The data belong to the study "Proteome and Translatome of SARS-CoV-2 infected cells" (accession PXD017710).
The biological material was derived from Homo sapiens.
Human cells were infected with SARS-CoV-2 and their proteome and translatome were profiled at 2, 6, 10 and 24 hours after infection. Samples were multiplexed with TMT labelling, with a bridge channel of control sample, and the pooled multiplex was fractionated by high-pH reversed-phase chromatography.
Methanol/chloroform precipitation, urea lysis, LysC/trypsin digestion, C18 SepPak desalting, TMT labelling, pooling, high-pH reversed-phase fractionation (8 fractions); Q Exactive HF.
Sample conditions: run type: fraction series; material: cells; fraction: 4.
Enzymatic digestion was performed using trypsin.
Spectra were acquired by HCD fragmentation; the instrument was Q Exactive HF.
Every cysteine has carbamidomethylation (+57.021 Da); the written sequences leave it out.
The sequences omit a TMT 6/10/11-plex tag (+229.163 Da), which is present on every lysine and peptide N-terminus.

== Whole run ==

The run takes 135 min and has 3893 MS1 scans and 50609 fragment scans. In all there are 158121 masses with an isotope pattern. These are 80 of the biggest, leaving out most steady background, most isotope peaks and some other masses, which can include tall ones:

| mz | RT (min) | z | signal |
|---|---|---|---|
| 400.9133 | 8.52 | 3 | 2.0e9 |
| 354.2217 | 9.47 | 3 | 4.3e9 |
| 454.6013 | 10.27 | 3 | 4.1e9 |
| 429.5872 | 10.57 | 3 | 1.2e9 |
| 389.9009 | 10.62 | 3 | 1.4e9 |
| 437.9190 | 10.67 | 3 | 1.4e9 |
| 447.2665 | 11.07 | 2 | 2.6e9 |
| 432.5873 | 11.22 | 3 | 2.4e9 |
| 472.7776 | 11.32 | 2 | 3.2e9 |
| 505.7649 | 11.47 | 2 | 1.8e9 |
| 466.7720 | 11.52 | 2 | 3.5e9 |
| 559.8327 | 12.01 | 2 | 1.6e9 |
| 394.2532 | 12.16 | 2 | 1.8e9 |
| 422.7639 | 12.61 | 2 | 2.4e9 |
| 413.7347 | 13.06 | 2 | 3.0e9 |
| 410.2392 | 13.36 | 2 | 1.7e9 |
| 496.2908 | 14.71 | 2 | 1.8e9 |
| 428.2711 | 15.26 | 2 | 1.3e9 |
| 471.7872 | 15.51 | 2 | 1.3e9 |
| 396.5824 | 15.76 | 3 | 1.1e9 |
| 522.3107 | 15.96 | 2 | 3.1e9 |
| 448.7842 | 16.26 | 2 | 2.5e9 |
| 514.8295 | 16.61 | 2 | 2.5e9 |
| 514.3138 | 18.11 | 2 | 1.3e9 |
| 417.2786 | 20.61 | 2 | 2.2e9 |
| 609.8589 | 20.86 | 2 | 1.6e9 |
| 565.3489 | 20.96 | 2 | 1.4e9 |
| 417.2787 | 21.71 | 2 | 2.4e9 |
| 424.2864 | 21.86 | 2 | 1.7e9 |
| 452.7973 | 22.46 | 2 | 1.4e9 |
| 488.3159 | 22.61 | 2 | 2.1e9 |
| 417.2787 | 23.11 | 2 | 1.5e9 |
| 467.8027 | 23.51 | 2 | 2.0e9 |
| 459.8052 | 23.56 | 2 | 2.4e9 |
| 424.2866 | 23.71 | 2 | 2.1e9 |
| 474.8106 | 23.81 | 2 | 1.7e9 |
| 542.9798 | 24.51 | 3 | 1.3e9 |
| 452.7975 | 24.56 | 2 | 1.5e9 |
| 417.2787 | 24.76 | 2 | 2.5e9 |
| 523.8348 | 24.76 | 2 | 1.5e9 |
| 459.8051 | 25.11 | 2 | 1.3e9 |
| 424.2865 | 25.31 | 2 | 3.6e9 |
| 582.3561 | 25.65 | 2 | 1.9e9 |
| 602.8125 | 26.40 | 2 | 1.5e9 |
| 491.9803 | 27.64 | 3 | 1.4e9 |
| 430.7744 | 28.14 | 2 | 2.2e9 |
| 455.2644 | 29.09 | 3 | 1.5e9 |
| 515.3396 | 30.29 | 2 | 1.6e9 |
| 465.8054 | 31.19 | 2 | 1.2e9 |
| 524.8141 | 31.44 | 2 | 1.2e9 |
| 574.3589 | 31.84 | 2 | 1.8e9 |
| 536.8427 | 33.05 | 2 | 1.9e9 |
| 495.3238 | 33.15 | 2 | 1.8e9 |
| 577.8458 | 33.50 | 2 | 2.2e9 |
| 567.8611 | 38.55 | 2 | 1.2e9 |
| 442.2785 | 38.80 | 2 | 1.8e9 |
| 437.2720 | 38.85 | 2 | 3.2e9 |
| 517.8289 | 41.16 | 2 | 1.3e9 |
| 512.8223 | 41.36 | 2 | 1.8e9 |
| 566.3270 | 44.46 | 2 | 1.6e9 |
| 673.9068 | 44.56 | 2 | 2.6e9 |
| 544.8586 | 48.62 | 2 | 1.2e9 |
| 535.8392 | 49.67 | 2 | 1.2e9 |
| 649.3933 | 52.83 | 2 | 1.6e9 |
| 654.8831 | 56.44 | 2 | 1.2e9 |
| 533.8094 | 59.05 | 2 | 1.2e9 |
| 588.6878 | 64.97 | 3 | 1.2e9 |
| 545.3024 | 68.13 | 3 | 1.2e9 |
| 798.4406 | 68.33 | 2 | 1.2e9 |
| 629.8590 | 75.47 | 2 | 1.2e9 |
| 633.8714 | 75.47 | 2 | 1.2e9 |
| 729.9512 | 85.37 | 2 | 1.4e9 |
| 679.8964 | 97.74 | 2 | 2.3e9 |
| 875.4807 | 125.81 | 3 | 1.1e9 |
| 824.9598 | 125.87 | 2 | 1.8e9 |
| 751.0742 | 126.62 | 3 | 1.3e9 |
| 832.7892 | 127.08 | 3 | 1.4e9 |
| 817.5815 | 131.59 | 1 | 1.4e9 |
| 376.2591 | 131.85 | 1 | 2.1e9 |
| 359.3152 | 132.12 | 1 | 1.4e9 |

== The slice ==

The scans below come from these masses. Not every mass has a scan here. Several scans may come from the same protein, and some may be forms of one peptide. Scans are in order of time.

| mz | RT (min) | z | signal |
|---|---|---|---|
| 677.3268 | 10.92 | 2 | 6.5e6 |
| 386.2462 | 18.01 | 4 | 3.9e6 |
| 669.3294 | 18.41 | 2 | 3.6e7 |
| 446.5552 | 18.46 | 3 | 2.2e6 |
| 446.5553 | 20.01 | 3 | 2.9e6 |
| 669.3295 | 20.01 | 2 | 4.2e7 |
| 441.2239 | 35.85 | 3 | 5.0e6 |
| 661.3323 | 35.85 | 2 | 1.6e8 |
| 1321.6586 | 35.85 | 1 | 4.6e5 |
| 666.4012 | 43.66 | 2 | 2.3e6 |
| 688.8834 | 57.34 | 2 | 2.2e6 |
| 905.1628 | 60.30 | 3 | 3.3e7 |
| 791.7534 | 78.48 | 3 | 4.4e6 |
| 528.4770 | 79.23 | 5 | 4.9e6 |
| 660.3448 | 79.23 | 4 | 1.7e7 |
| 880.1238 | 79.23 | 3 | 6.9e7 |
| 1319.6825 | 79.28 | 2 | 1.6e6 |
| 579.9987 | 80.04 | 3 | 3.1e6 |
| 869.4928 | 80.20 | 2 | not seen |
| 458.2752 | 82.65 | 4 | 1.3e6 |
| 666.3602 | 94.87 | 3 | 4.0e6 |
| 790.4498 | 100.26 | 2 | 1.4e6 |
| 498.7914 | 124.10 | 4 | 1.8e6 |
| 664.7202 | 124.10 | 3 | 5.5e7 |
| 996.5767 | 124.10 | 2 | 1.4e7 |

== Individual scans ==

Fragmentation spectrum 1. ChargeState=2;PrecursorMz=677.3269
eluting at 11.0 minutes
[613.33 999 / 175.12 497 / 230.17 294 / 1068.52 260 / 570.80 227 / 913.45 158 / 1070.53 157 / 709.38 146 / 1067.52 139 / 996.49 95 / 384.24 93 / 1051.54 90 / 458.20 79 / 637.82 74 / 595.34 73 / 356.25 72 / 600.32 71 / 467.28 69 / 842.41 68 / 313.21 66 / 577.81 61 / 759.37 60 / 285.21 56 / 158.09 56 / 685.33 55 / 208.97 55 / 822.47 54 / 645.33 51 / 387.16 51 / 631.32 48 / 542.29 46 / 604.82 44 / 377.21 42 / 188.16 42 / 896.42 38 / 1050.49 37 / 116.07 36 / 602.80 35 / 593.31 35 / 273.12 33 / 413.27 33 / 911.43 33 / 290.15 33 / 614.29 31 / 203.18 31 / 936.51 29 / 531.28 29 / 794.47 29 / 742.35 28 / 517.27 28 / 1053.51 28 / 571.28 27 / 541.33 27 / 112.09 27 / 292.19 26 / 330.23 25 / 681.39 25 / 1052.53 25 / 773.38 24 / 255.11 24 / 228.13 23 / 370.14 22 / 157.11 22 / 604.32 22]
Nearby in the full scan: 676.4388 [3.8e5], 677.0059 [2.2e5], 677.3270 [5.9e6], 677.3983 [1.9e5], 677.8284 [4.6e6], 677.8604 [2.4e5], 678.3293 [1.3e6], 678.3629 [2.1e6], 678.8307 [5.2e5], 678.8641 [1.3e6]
Best candidate: M[Oxidation]AM[Oxidation]QNLNDR - 99%
From: Keratin, type I cytoskeletal 20 (KRT20, P35900) (or a close relative)
Marked peaks: 175.12 = y_1, 230.17 = whole tag, 913.45 = y_8-CH4SO, 384.24 = b_2-CH4SO, 842.41 = y_7-CH4SO, 759.37 = y_6, 158.09 = y_1-NH3, 645.33 = parent-CH4SO++, 387.16 = y_3-NH3, 631.32 = y_5, 377.21 = b_1, 273.12 = y_2-NH3, 290.15 = y_2, 614.29 = y_5-NH3, 531.28 = b_3-CH4SO, 742.35 = y_6-NH3, 517.27 = y_4, 112.09 = imm(R-NH3), 773.38 = b_5-CH4SO, 157.11 = y_1-H2O

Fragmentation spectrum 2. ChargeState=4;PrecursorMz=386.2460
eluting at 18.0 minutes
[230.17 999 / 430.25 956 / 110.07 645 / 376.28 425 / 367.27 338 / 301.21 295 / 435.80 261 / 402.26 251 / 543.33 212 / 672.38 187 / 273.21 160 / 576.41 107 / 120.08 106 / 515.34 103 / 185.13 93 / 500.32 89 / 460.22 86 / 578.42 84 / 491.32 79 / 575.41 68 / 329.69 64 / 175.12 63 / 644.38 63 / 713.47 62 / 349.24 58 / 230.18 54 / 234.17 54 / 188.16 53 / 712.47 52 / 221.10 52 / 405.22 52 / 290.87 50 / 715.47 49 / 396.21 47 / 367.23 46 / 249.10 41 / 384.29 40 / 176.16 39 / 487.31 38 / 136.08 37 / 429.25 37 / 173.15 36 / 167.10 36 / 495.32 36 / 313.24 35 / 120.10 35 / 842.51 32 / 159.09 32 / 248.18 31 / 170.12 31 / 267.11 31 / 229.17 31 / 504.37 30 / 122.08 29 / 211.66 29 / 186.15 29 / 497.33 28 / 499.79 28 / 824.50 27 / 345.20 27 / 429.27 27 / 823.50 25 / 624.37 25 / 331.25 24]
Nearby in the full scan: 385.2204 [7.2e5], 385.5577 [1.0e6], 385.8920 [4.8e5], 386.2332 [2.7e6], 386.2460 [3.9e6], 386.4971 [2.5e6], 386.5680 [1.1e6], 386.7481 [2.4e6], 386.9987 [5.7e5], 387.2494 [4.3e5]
Best candidate: AEIEHKK - 99%
From: Conserved oligomeric Golgi complex subunit 1 (COG1, Q8WTW3)
Marked peaks: 230.17 = whole tag, 430.25 = b_2, 110.07 = imm(H), 376.28 = y_1, 367.27 = y_2++, 301.21 = b_1, 435.80 = y_3++, 402.26 = a_2, 543.33 = b_3, 672.38 = b_4, 273.21 = a_1, 515.34 = a_3, 500.32 = y_4++, 491.32 = y_4-H2O++, 644.38 = a_4, 405.22 = b_5++, 290.87 = y_3+++, 249.10 = int. EH-H2O, 495.32 = int. HK, 267.11 = int. EH, 624.37 = int. EHK

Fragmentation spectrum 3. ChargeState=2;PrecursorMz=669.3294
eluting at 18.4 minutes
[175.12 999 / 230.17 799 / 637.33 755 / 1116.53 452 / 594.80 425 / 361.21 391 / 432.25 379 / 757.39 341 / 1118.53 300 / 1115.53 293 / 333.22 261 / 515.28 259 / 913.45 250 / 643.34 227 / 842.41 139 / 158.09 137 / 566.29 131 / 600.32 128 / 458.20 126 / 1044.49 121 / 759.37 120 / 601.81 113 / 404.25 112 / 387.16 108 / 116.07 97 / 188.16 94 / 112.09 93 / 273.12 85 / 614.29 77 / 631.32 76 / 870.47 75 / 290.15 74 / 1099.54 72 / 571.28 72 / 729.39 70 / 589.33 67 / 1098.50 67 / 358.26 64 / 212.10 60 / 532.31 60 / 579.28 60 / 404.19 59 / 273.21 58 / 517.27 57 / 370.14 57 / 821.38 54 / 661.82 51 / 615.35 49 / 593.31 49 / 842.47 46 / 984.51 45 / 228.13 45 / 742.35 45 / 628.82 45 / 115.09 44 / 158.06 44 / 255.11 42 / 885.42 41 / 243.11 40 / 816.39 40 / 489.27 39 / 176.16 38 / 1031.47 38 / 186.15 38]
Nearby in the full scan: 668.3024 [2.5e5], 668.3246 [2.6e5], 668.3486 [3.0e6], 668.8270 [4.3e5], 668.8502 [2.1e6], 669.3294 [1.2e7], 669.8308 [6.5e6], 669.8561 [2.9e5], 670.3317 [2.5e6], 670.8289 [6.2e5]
Compared with scan 1, this peptide measures about 16.00 Da lighter. Recurring here: that scan's y_1, y_2, y_4, y_5 and y_6. Moved by the same mass: scan 1's b_1 to 361.21.
Best candidate: MAM[Oxidation]QNLNDR - 99%
From: Keratin, type I cytoskeletal 20 (KRT20, P35900) (or a close relative)
Marked peaks: 175.12 = y_1, 230.17 = whole tag, 637.33 = parent-CH4SO++, 361.21 = b_1, 432.25 = b_2, 757.39 = b_5-CH4SO, 333.22 = a_1, 515.28 = b_3-CH4SO, 913.45 = y_8-CH4SO, 643.34 = b_4-CH4SO, 842.41 = y_7-CH4SO, 158.09 = y_1-NH3, 759.37 = y_6, 404.25 = a_2, 387.16 = y_3-NH3, 112.09 = imm(R-NH3), 273.12 = y_2-NH3, 614.29 = y_5-NH3, 631.32 = y_5, 870.47 = b_6-CH4SO, 290.15 = y_2, 1099.54 = b_8-CH4SO, 579.28 = b_3, 404.19 = y_3, 517.27 = y_4, 821.38 = b_5, 984.51 = b_7-CH4SO, 742.35 = y_6-NH3

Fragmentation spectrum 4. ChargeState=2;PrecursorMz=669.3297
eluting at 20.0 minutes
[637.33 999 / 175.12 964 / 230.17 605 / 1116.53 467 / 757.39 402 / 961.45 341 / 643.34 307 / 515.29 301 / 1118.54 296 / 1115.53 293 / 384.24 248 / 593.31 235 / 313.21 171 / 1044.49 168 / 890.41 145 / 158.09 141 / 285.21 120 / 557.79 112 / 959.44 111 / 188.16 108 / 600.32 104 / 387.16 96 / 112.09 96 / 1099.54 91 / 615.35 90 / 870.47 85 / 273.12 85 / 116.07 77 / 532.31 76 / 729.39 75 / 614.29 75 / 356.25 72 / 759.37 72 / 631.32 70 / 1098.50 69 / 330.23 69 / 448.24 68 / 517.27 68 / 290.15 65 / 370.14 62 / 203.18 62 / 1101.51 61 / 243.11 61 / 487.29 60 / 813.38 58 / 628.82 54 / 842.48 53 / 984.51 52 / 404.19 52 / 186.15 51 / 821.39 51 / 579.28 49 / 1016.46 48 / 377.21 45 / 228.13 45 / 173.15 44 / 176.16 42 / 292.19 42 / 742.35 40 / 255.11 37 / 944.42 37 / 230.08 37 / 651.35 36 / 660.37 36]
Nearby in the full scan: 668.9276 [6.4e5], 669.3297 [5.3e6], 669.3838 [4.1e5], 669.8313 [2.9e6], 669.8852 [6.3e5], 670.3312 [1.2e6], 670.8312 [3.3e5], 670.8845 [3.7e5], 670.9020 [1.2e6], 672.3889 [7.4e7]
The same precursor as scan 3, but 2 min later. A modification may sit on another residue here, which would move the fragments between the two sites. The peaks in common include that scan's b_3, b_5, y_1, y_2, y_3, y_4, y_5 and y_6.
Best candidate: M[Oxidation]AMQNLNDR - 99%
From: Keratin, type I cytoskeletal 20 (KRT20, P35900) (or a close relative)
Marked peaks: 637.33 = parent-CH4SO++, 175.12 = y_1, 230.17 = whole tag, 757.39 = b_5-CH4SO, 961.45 = y_8, 643.34 = b_4-CH4SO, 515.29 = b_3-CH4SO, 384.24 = b_2-CH4SO, 890.41 = y_7, 158.09 = y_1-NH3, 387.16 = y_3-NH3, 112.09 = imm(R-NH3), 1099.54 = b_8-CH4SO, 870.47 = b_6-CH4SO, 273.12 = y_2-NH3, 614.29 = y_5-NH3, 759.37 = y_6, 631.32 = y_5, 448.24 = b_2, 517.27 = y_4, 290.15 = y_2, 984.51 = b_7-CH4SO, 404.19 = y_3, 821.39 = b_5, 579.28 = b_3, 377.21 = b_1, 742.35 = y_6-NH3, 944.42 = y_8-NH3

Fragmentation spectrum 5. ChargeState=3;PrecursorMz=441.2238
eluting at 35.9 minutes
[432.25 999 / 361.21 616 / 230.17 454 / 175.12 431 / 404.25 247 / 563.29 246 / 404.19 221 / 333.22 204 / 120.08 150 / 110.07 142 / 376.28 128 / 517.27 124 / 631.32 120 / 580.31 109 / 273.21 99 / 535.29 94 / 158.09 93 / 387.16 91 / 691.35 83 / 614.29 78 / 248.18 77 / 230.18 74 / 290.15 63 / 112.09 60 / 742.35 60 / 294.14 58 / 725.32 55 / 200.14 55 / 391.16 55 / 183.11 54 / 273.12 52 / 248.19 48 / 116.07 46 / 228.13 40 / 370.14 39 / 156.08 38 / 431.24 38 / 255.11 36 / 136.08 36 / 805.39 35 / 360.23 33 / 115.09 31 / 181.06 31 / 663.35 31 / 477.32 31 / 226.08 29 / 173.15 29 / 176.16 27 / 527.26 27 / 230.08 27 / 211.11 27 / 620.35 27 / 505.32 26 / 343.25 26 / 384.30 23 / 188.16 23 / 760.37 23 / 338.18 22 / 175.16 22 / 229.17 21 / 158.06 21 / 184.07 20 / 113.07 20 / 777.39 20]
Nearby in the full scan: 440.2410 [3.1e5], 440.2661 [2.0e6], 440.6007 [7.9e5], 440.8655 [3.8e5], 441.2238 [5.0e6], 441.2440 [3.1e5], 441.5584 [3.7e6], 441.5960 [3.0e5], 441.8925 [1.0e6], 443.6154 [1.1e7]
Compared with scan 3, the neutral mass is about 15.99 Da lighter. Shared peaks include scan 3's b_1, b_2, y_1, y_2, y_3, y_4 and y_5. Moved by the same mass: that scan's b_3 to 563.29, b_5 to 805.39.
Best candidate: MAMQNLNDR - 99%
From: Keratin, type I cytoskeletal 20 (KRT20, P35900) (or a close relative)
Marked peaks: 432.25 = b_2, 361.21 = b_1, 230.17 = whole tag, 175.12 = y_1, 404.25 = a_2, 563.29 = b_3, 404.19 = y_3, 333.22 = a_1, 517.27 = y_4, 631.32 = y_5, 535.29 = a_3, 158.09 = y_1-NH3, 387.16 = y_3-NH3, 691.35 = b_4, 614.29 = y_5-NH3, 290.15 = y_2, 112.09 = imm(R-NH3), 742.35 = y_6-NH3, 200.14 = int. NL-CO, 273.12 = y_2-NH3, 228.13 = int. NL, 805.39 = b_5, 663.35 = a_4, 230.08 = int. ND, 777.39 = a_5

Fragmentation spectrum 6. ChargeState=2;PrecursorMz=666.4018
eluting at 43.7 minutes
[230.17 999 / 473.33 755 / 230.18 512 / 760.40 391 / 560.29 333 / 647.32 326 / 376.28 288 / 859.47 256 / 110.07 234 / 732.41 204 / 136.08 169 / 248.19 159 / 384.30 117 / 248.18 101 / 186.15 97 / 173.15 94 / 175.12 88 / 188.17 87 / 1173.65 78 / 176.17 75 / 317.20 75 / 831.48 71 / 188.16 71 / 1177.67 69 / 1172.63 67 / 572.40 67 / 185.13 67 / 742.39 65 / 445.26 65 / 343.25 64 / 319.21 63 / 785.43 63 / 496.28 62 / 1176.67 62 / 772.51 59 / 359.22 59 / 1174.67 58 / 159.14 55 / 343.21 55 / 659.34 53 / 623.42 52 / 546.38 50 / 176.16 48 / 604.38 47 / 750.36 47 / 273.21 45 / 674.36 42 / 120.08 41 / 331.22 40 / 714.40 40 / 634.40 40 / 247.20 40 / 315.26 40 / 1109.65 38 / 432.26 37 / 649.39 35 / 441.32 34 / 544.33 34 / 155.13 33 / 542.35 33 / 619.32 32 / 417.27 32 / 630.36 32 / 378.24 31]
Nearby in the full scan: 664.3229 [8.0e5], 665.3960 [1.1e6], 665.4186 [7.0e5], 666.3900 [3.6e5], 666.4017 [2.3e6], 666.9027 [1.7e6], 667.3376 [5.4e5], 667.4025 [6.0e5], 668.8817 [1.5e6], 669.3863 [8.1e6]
Best candidate: SQDSLVPK - 99%
From: Zinc finger protein 512B (ZNF512B, Q96KM6)
Marked peaks: 230.17 = whole tag, 473.33 = y_2, 760.40 = b_5, 560.29 = b_3, 647.32 = b_4, 376.28 = y_1, 859.47 = b_6, 732.41 = a_5, 317.20 = b_1, 831.48 = a_6, 572.40 = y_3, 742.39 = b_5-H2O, 445.26 = b_2, 772.51 = y_5, 619.32 = a_4, 417.27 = a_2

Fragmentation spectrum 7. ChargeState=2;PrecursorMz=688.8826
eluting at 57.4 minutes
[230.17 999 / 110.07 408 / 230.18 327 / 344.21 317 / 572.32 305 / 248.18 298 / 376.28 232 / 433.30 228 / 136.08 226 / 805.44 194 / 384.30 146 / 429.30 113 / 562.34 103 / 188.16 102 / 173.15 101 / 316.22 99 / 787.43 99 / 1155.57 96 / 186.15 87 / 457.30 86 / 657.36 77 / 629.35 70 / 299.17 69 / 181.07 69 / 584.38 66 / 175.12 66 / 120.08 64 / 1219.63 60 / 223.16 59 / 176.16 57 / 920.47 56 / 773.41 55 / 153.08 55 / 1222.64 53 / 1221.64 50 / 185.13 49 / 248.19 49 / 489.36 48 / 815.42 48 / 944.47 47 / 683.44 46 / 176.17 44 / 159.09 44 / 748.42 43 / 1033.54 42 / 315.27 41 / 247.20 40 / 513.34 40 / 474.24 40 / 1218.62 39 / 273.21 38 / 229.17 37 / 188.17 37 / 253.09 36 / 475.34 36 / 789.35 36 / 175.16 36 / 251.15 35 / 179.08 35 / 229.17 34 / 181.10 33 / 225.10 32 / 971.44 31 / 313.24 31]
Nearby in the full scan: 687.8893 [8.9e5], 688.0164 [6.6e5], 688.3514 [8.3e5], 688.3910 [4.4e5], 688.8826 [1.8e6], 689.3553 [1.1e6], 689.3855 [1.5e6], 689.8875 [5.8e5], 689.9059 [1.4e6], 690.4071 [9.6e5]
Best candidate: NIDGWEGK - 99%
From: Son of sevenless homolog 1 (SOS1, Q07889) (or a close relative)
Marked peaks: 230.17 = whole tag, 344.21 = b_1, 572.32 = b_3, 376.28 = y_1, 433.30 = y_2, 805.44 = y_5, 429.30 = a_2, 562.34 = y_3, 316.22 = a_1, 787.43 = y_5-H2O, 457.30 = b_2, 629.35 = b_4, 920.47 = y_6, 815.42 = b_5, 944.47 = b_6, 159.09 = imm(W), 748.42 = y_4, 1033.54 = y_7

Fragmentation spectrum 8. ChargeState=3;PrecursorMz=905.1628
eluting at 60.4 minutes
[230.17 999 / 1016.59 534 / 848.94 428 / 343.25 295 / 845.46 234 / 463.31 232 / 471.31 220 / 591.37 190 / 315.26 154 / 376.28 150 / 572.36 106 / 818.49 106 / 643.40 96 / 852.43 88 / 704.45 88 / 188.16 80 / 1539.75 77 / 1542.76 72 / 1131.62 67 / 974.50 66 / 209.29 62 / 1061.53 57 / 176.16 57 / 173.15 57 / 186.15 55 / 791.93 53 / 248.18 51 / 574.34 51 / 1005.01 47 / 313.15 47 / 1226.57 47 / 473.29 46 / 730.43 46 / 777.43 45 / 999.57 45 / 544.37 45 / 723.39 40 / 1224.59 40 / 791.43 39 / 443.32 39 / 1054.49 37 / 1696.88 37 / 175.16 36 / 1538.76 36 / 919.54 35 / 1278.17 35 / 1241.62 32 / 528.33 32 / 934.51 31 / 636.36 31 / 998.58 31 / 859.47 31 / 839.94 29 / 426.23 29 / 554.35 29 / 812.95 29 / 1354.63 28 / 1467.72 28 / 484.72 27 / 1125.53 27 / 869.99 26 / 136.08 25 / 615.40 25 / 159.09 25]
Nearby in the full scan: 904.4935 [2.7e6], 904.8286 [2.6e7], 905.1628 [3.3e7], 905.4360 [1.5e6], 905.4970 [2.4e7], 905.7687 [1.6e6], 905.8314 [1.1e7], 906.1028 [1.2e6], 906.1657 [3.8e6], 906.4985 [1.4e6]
Best candidate: no reliable match

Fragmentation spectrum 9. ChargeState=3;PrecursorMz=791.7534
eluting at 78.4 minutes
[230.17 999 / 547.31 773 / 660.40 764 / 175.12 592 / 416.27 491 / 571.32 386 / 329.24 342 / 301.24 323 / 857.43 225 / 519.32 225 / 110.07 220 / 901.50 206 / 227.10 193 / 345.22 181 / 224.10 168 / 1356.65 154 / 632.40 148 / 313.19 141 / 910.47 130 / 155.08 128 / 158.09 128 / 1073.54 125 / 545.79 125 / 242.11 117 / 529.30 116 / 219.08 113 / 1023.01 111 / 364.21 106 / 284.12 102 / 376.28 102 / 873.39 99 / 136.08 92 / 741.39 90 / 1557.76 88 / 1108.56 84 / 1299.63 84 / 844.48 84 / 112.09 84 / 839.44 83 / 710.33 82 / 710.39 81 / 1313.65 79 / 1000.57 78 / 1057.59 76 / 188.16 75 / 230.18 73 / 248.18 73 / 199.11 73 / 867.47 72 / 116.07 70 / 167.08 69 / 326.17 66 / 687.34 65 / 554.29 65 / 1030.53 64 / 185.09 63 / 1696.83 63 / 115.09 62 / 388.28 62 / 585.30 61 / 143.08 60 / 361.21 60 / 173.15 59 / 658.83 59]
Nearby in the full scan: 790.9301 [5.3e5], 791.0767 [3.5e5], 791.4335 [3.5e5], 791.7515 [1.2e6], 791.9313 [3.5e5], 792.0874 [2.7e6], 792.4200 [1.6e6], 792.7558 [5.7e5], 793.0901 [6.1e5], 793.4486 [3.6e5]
Best candidate: VSMLPSGVGPEYAERPEVAR - 99%
From: Rho guanine nucleotide exchange factor 18 (ARHGEF18, Q6ZSZ5)
Marked peaks: 230.17 = whole tag, 547.31 = b_3, 660.40 = b_4, 175.12 = y_1, 416.27 = b_2, 571.32 = y_5, 329.24 = b_1, 301.24 = a_1, 857.43 = y_16++, 519.32 = a_3, 901.50 = b_7, 227.10 = int. PE, 345.22 = y_3, 224.10 = int. PSG-H2O, 1356.65 = y_12-NH3, 632.40 = a_4, 910.47 = y_8-NH3, 155.08 = int. GP, 158.09 = y_1-NH3, 1073.54 = y_9-NH3, 545.79 = y_9++, 242.11 = int. PSG, 529.30 = b_3-H2O, 219.08 = int. SM, 1023.01 = y_19++, 364.21 = y_6++, 284.12 = int. GPE, 136.08 = imm(Y), 1299.63 = y_11-NH3, 844.48 = b_6, 112.09 = imm(R-NH3), 839.44 = y_7-NH3, 710.39 = y_6-NH3, 1000.57 = b_8, 1057.59 = b_9, 199.11 = int. PE-CO, 167.08 = int. PS-H2O, 326.17 = int. PEV, 687.34 = y_12++, 554.29 = y_5-NH3, 185.09 = int. PS, 1696.83 = y_16-NH3, 388.28 = a_2, 658.83 = y_11++

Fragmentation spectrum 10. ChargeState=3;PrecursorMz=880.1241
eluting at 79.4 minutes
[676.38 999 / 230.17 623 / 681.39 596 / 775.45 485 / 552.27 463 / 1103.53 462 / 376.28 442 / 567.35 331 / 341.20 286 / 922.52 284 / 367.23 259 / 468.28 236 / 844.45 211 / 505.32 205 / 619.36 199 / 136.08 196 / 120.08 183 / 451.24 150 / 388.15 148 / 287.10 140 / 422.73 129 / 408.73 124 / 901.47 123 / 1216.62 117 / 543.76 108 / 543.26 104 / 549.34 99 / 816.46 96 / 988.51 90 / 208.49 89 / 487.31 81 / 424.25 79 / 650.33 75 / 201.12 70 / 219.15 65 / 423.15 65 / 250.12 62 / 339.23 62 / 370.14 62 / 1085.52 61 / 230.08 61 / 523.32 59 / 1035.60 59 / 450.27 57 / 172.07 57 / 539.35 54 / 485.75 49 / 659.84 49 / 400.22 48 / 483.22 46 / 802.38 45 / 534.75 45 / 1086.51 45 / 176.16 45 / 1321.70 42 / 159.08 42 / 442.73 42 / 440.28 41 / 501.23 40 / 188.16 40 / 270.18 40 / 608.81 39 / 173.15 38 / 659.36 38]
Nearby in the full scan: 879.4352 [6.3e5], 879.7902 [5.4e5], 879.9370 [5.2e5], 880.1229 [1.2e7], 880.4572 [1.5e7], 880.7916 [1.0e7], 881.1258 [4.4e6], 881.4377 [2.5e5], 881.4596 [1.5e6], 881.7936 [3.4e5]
Best candidate: HTVNYGSDLTGGGDLFVGNEK - 99%
From: Keratin, type I cytoskeletal 20 (KRT20, P35900) (or a close relative)
Marked peaks: 676.38 = y_4, 230.17 = whole tag, 681.39 = b_4, 775.45 = y_5, 552.27 = b_8++, 1103.53 = b_8, 376.28 = y_1, 567.35 = b_3, 341.20 = b_4++, 922.52 = y_6, 367.23 = b_1, 468.28 = b_2, 844.45 = b_5, 505.32 = y_2, 619.36 = y_3, 136.08 = imm(Y), 120.08 = imm(F), 451.24 = b_6++, 287.10 = int. GGGD, 422.73 = b_5++, 901.47 = b_6, 1216.62 = b_9, 543.76 = b_8-NH3++, 543.26 = b_8-H2O++, 549.34 = b_3-H2O, 816.46 = a_5, 988.51 = b_7, 487.31 = y_2-H2O, 650.33 = b_10-H2O++, 201.12 = int. TV, 423.15 = int. YGSD, 339.23 = a_1, 1085.52 = b_8-H2O, 230.08 = int. GGD, 1035.60 = y_7, 450.27 = b_2-H2O, 172.07 = int. GN, 539.35 = a_3, 485.75 = b_7-H2O++, 802.38 = b_14++, 1086.51 = b_8-NH3, 1321.70 = y_11, 159.08 = int. TG, 442.73 = b_6-NH3++, 440.28 = a_2, 608.81 = b_9++, 659.36 = y_4-NH3

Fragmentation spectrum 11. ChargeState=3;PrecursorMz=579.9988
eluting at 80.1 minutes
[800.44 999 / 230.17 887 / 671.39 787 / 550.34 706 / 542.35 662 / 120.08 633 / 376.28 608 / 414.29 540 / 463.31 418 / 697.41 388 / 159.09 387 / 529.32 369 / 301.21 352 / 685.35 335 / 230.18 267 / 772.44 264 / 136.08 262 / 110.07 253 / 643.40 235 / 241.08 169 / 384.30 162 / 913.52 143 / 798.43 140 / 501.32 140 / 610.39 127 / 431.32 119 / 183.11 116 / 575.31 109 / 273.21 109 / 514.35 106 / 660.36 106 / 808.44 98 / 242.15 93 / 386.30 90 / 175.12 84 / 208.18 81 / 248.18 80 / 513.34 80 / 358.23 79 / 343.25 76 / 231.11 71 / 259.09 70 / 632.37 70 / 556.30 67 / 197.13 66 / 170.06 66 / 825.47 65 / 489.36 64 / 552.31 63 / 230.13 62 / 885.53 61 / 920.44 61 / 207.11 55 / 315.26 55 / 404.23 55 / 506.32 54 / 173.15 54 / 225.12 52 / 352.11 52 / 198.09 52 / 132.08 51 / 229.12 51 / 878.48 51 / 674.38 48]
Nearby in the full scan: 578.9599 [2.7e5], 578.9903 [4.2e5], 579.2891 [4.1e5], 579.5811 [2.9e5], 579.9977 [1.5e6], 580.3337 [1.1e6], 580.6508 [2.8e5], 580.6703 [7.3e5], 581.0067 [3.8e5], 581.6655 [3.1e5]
Best candidate: ALQEELQFSSK - 99%
From: Rho guanine nucleotide exchange factor 18 (ARHGEF18, Q6ZSZ5)
Marked peaks: 800.44 = b_5, 230.17 = whole tag, 671.39 = b_4, 550.34 = y_3, 542.35 = b_3, 120.08 = imm(F), 376.28 = y_1, 414.29 = b_2, 463.31 = y_2, 697.41 = y_4, 301.21 = b_1, 772.44 = a_5, 643.40 = a_4, 241.08 = int. EE-H2O, 913.52 = b_6, 273.21 = a_1, 514.35 = a_3, 808.44 = y_5-NH3, 242.15 = int. LQ, 386.30 = a_2, 259.09 = int. EE, 825.47 = y_5, 885.53 = a_6, 404.23 = y_5-H2O++

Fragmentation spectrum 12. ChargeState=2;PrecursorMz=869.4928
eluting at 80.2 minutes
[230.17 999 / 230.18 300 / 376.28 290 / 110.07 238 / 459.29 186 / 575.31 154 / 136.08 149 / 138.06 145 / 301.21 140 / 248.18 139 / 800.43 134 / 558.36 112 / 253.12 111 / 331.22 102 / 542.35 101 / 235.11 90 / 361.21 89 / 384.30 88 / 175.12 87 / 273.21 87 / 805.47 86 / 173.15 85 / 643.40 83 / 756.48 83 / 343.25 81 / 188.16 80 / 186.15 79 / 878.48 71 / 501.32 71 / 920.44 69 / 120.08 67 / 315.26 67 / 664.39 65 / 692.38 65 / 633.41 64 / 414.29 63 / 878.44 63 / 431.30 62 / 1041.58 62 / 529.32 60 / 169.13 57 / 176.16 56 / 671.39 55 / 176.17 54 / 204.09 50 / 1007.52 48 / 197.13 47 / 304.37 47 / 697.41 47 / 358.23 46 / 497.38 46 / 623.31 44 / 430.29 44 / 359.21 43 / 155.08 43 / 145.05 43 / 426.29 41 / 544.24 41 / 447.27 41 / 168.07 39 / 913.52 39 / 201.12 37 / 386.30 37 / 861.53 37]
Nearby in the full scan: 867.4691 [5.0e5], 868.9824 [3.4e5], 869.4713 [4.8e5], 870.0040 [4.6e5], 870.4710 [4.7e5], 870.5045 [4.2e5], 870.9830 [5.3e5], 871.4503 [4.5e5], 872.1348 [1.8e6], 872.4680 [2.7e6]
The same neutral mass as scan 11, in a different charge state and at about the same time. The peaks in common include scan 11's b_1, b_2, b_3, b_4, b_5, b_6, y_1 and y_4.
Best candidate: ALQEELQFSSK - 99%
From: Rho guanine nucleotide exchange factor 18 (ARHGEF18, Q6ZSZ5)
Marked peaks: 230.17 = whole tag, 376.28 = y_1, 301.21 = b_1, 800.43 = b_5, 542.35 = b_3, 273.21 = a_1, 643.40 = a_4, 120.08 = imm(F), 414.29 = b_2, 1041.58 = b_7, 671.39 = b_4, 697.41 = y_4, 913.52 = b_6, 386.30 = a_2

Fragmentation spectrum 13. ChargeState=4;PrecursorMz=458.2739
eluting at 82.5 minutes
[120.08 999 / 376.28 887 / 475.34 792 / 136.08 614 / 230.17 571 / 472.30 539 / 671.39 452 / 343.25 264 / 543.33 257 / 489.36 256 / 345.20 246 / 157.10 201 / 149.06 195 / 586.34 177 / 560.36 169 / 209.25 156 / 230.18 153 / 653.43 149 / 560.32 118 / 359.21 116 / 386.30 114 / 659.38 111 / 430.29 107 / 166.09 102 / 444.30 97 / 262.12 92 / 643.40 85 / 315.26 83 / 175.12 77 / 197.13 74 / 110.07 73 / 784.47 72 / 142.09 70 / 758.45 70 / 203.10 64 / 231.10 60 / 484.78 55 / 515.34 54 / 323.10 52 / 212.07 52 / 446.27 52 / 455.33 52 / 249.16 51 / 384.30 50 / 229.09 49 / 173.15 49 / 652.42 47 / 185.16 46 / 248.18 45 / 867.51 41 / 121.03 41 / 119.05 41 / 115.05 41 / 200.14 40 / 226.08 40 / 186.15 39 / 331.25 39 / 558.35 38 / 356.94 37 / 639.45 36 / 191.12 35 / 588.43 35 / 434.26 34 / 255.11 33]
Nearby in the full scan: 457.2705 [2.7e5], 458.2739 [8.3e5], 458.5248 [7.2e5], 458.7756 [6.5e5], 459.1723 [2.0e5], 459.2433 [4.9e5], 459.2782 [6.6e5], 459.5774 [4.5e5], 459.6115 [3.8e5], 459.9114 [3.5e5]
Best candidate: LEAQLTENNIVK - 99%
From: Prefoldin subunit 6 (PFDN6, O15212)
Marked peaks: 376.28 = y_1, 475.34 = y_2, 230.17 = whole tag, 472.30 = b_2, 671.39 = b_4, 343.25 = b_1, 543.33 = b_3, 444.30 = a_2, 643.40 = a_4, 315.26 = a_1, 784.47 = b_5, 515.34 = a_3, 867.51 = b_6-H2O, 588.43 = y_3

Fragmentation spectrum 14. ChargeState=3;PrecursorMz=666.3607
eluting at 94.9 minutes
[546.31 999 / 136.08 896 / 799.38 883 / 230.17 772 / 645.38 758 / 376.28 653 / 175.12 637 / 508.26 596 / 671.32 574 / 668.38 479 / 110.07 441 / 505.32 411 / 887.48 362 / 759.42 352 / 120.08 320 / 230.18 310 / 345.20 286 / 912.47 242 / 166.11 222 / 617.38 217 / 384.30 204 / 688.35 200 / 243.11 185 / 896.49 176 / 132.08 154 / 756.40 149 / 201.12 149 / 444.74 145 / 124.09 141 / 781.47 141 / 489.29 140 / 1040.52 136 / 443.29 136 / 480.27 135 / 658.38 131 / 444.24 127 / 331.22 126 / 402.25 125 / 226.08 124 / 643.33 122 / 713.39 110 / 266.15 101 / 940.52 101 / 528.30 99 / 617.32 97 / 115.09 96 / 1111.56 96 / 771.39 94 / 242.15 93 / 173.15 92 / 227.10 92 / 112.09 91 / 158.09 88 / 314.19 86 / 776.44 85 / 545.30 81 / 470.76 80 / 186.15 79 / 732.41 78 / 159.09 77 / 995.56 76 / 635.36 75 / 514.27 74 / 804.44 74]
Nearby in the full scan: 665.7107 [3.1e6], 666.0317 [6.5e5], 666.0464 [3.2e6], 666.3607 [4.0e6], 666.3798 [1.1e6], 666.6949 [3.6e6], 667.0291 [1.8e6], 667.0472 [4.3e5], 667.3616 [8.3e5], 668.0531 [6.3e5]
Best candidate: DYYQLQAILEAERR - 99%
From: Rho-associated protein kinase 1 (ROCK1, Q13464)
Marked peaks: 136.08 = imm(Y), 799.38 = b_4, 230.17 = whole tag, 175.12 = y_1, 508.26 = b_2, 671.32 = b_3, 345.20 = b_1, 912.47 = b_5, 166.11 = y_2++, 756.40 = y_6-NH3, 1040.52 = b_6, 480.27 = a_2, 331.22 = y_2, 643.33 = a_3, 266.15 = y_4++, 940.52 = y_8-NH3, 1111.56 = b_7, 771.39 = a_4, 112.09 = imm(R-NH3), 158.09 = y_1-NH3, 314.19 = y_2-NH3, 470.76 = y_8-NH3++, 514.27 = y_4-NH3

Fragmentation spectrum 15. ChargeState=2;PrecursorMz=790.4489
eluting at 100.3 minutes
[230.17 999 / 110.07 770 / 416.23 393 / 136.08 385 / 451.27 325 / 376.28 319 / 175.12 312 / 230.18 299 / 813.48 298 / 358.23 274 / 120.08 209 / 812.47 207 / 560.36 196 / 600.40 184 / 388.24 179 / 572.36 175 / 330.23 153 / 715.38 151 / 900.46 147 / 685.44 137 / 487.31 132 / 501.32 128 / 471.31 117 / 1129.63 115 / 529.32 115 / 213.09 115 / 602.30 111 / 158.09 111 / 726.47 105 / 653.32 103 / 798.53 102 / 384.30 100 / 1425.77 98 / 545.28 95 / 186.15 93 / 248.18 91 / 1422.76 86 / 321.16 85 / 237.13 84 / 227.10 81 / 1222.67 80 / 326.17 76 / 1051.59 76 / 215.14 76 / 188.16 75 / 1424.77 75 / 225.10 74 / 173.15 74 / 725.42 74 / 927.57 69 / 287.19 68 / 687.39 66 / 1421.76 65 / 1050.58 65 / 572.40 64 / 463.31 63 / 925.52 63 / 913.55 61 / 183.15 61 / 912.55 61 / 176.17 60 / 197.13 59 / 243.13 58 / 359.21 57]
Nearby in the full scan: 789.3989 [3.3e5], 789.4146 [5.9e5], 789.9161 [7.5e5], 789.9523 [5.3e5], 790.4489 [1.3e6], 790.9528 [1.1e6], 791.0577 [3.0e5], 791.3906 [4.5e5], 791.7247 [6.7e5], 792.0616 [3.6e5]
Best candidate: QLTLLESDLYR - 99%
From: Son of sevenless homolog 1 (SOS1, Q07889) (or a close relative)
Marked peaks: 230.17 = whole tag, 136.08 = imm(Y), 451.27 = y_3, 175.12 = y_1, 358.23 = b_1, 572.36 = b_3, 330.23 = a_1, 685.44 = b_4, 471.31 = b_2, 1129.63 = b_8, 158.09 = y_1-NH3, 653.32 = y_5, 798.53 = b_5, 321.16 = y_2-NH3, 1222.67 = y_10, 927.57 = b_6

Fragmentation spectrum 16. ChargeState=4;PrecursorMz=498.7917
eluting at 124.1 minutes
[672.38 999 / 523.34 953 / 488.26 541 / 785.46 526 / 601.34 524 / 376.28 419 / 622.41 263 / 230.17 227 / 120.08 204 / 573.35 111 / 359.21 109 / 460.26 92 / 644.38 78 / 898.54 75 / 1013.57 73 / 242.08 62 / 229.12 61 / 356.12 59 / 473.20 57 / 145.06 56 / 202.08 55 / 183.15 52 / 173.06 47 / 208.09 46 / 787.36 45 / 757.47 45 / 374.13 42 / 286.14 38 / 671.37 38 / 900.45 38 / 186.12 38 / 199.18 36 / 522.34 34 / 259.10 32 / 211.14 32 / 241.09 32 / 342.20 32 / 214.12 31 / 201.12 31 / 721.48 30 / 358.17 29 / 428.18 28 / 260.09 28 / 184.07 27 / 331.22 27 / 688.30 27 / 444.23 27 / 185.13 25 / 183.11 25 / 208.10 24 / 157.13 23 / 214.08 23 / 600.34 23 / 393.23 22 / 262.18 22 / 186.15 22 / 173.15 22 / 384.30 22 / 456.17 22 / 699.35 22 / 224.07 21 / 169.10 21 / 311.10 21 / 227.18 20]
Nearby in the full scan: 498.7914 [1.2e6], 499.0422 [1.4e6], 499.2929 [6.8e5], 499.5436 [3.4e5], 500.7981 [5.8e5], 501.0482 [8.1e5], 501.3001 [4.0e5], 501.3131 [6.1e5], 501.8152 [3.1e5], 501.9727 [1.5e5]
Best candidate: EELALLDGSNVVFK - 99%
From: Prefoldin subunit 6 (PFDN6, O15212)
Marked peaks: 672.38 = b_4, 523.34 = y_2, 488.26 = b_2, 785.46 = b_5, 601.34 = b_3, 376.28 = y_1, 622.41 = y_3, 230.17 = whole tag, 120.08 = imm(F), 573.35 = a_3, 359.21 = b_1, 460.26 = a_2, 644.38 = a_4, 898.54 = b_6, 1013.57 = b_7, 242.08 = int. DGS-H2O, 229.12 = int. LD, 145.06 = int. GS, 202.08 = int. SN, 173.06 = int. DG, 757.47 = a_5, 374.13 = int. DGSN, 286.14 = int. LDG, 186.12 = int. NV-CO, 199.18 = int. LL-CO, 259.10 = int. GSN, 241.09 = int. GSN-H2O, 342.20 = int. LLD, 214.12 = int. NV, 201.12 = int. LD-CO, 721.48 = y_4, 358.17 = int. GSNV, 260.09 = int. DGS, 184.07 = int. SN-H2O, 331.22 = a_1, 185.13 = int. LA, 157.13 = int. LA-CO, 262.18 = y_2++, 227.18 = int. LL

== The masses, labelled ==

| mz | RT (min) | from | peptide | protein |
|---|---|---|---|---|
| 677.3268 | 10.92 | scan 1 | M[Oxidation]AM[Oxidation]QNLNDR | KRT20 (or a close relative) |
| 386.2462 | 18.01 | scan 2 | AEIEHKK | COG1 |
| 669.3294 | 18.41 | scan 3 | MAM[Oxidation]QNLNDR | KRT20 (or a close relative) |
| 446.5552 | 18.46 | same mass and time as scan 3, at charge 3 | MAM[Oxidation]QNLNDR | KRT20 (or a close relative) |
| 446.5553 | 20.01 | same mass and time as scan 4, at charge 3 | M[Oxidation]AMQNLNDR | KRT20 (or a close relative) |
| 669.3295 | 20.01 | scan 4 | M[Oxidation]AMQNLNDR | KRT20 (or a close relative) |
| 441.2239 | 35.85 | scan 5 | MAMQNLNDR | KRT20 (or a close relative) |
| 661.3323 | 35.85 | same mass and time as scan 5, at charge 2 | MAMQNLNDR | KRT20 (or a close relative) |
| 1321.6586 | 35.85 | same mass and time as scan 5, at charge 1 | MAMQNLNDR | KRT20 (or a close relative) |
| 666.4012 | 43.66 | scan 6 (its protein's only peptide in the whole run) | SQDSLVPK | ZNF512B (rests on one peptide) |
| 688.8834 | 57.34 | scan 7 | NIDGWEGK | SOS1 (or a close relative) |
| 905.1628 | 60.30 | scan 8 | unassigned | - |
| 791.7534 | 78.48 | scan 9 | VSMLPSGVGPEYAERPEVAR | ARHGEF18 |
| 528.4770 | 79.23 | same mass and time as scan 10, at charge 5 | HTVNYGSDLTGGGDLFVGNEK | KRT20 (or a close relative) |
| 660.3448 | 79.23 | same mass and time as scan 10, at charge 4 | HTVNYGSDLTGGGDLFVGNEK | KRT20 (or a close relative) |
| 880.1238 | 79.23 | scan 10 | HTVNYGSDLTGGGDLFVGNEK | KRT20 (or a close relative) |
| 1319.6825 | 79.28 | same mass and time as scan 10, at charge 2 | HTVNYGSDLTGGGDLFVGNEK | KRT20 (or a close relative) |
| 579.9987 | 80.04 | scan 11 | ALQEELQFSSK | ARHGEF18 |
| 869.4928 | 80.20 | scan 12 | ALQEELQFSSK | ARHGEF18 |
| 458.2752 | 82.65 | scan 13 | LEAQLTENNIVK | PFDN6 |
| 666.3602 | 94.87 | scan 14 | DYYQLQAILEAERR | ROCK1 |
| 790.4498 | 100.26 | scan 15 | QLTLLESDLYR | SOS1 (or a close relative) |
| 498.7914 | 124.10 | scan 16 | EELALLDGSNVVFK | PFDN6 |
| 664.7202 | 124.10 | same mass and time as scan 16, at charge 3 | EELALLDGSNVVFK | PFDN6 |
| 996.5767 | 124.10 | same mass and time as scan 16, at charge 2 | EELALLDGSNVVFK | PFDN6 |

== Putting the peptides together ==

- Scans 1, 3, 4, 5 and 10: 2 peptides of Keratin, type I cytoskeletal 20 (KRT20, P35900). These scans cover residues 51-80 of its 424 residues.
- Scans 7 and 15: 2 peptides of Son of sevenless homolog 1 (SOS1, Q07889). These scans cover residues 428-435 and 787-797 of its 1333 residues. Each could also come from a close relative.
- Scans 9, 11 and 12: 2 peptides of Rho guanine nucleotide exchange factor 18 (ARHGEF18, Q6ZSZ5). These scans cover residues 476-486 and 1180-1199 of its 1361 residues.
- Scans 13 and 16: 2 peptides of Prefoldin subunit 6 (PFDN6, O15212). These scans cover residues 33-58 of its 129 residues.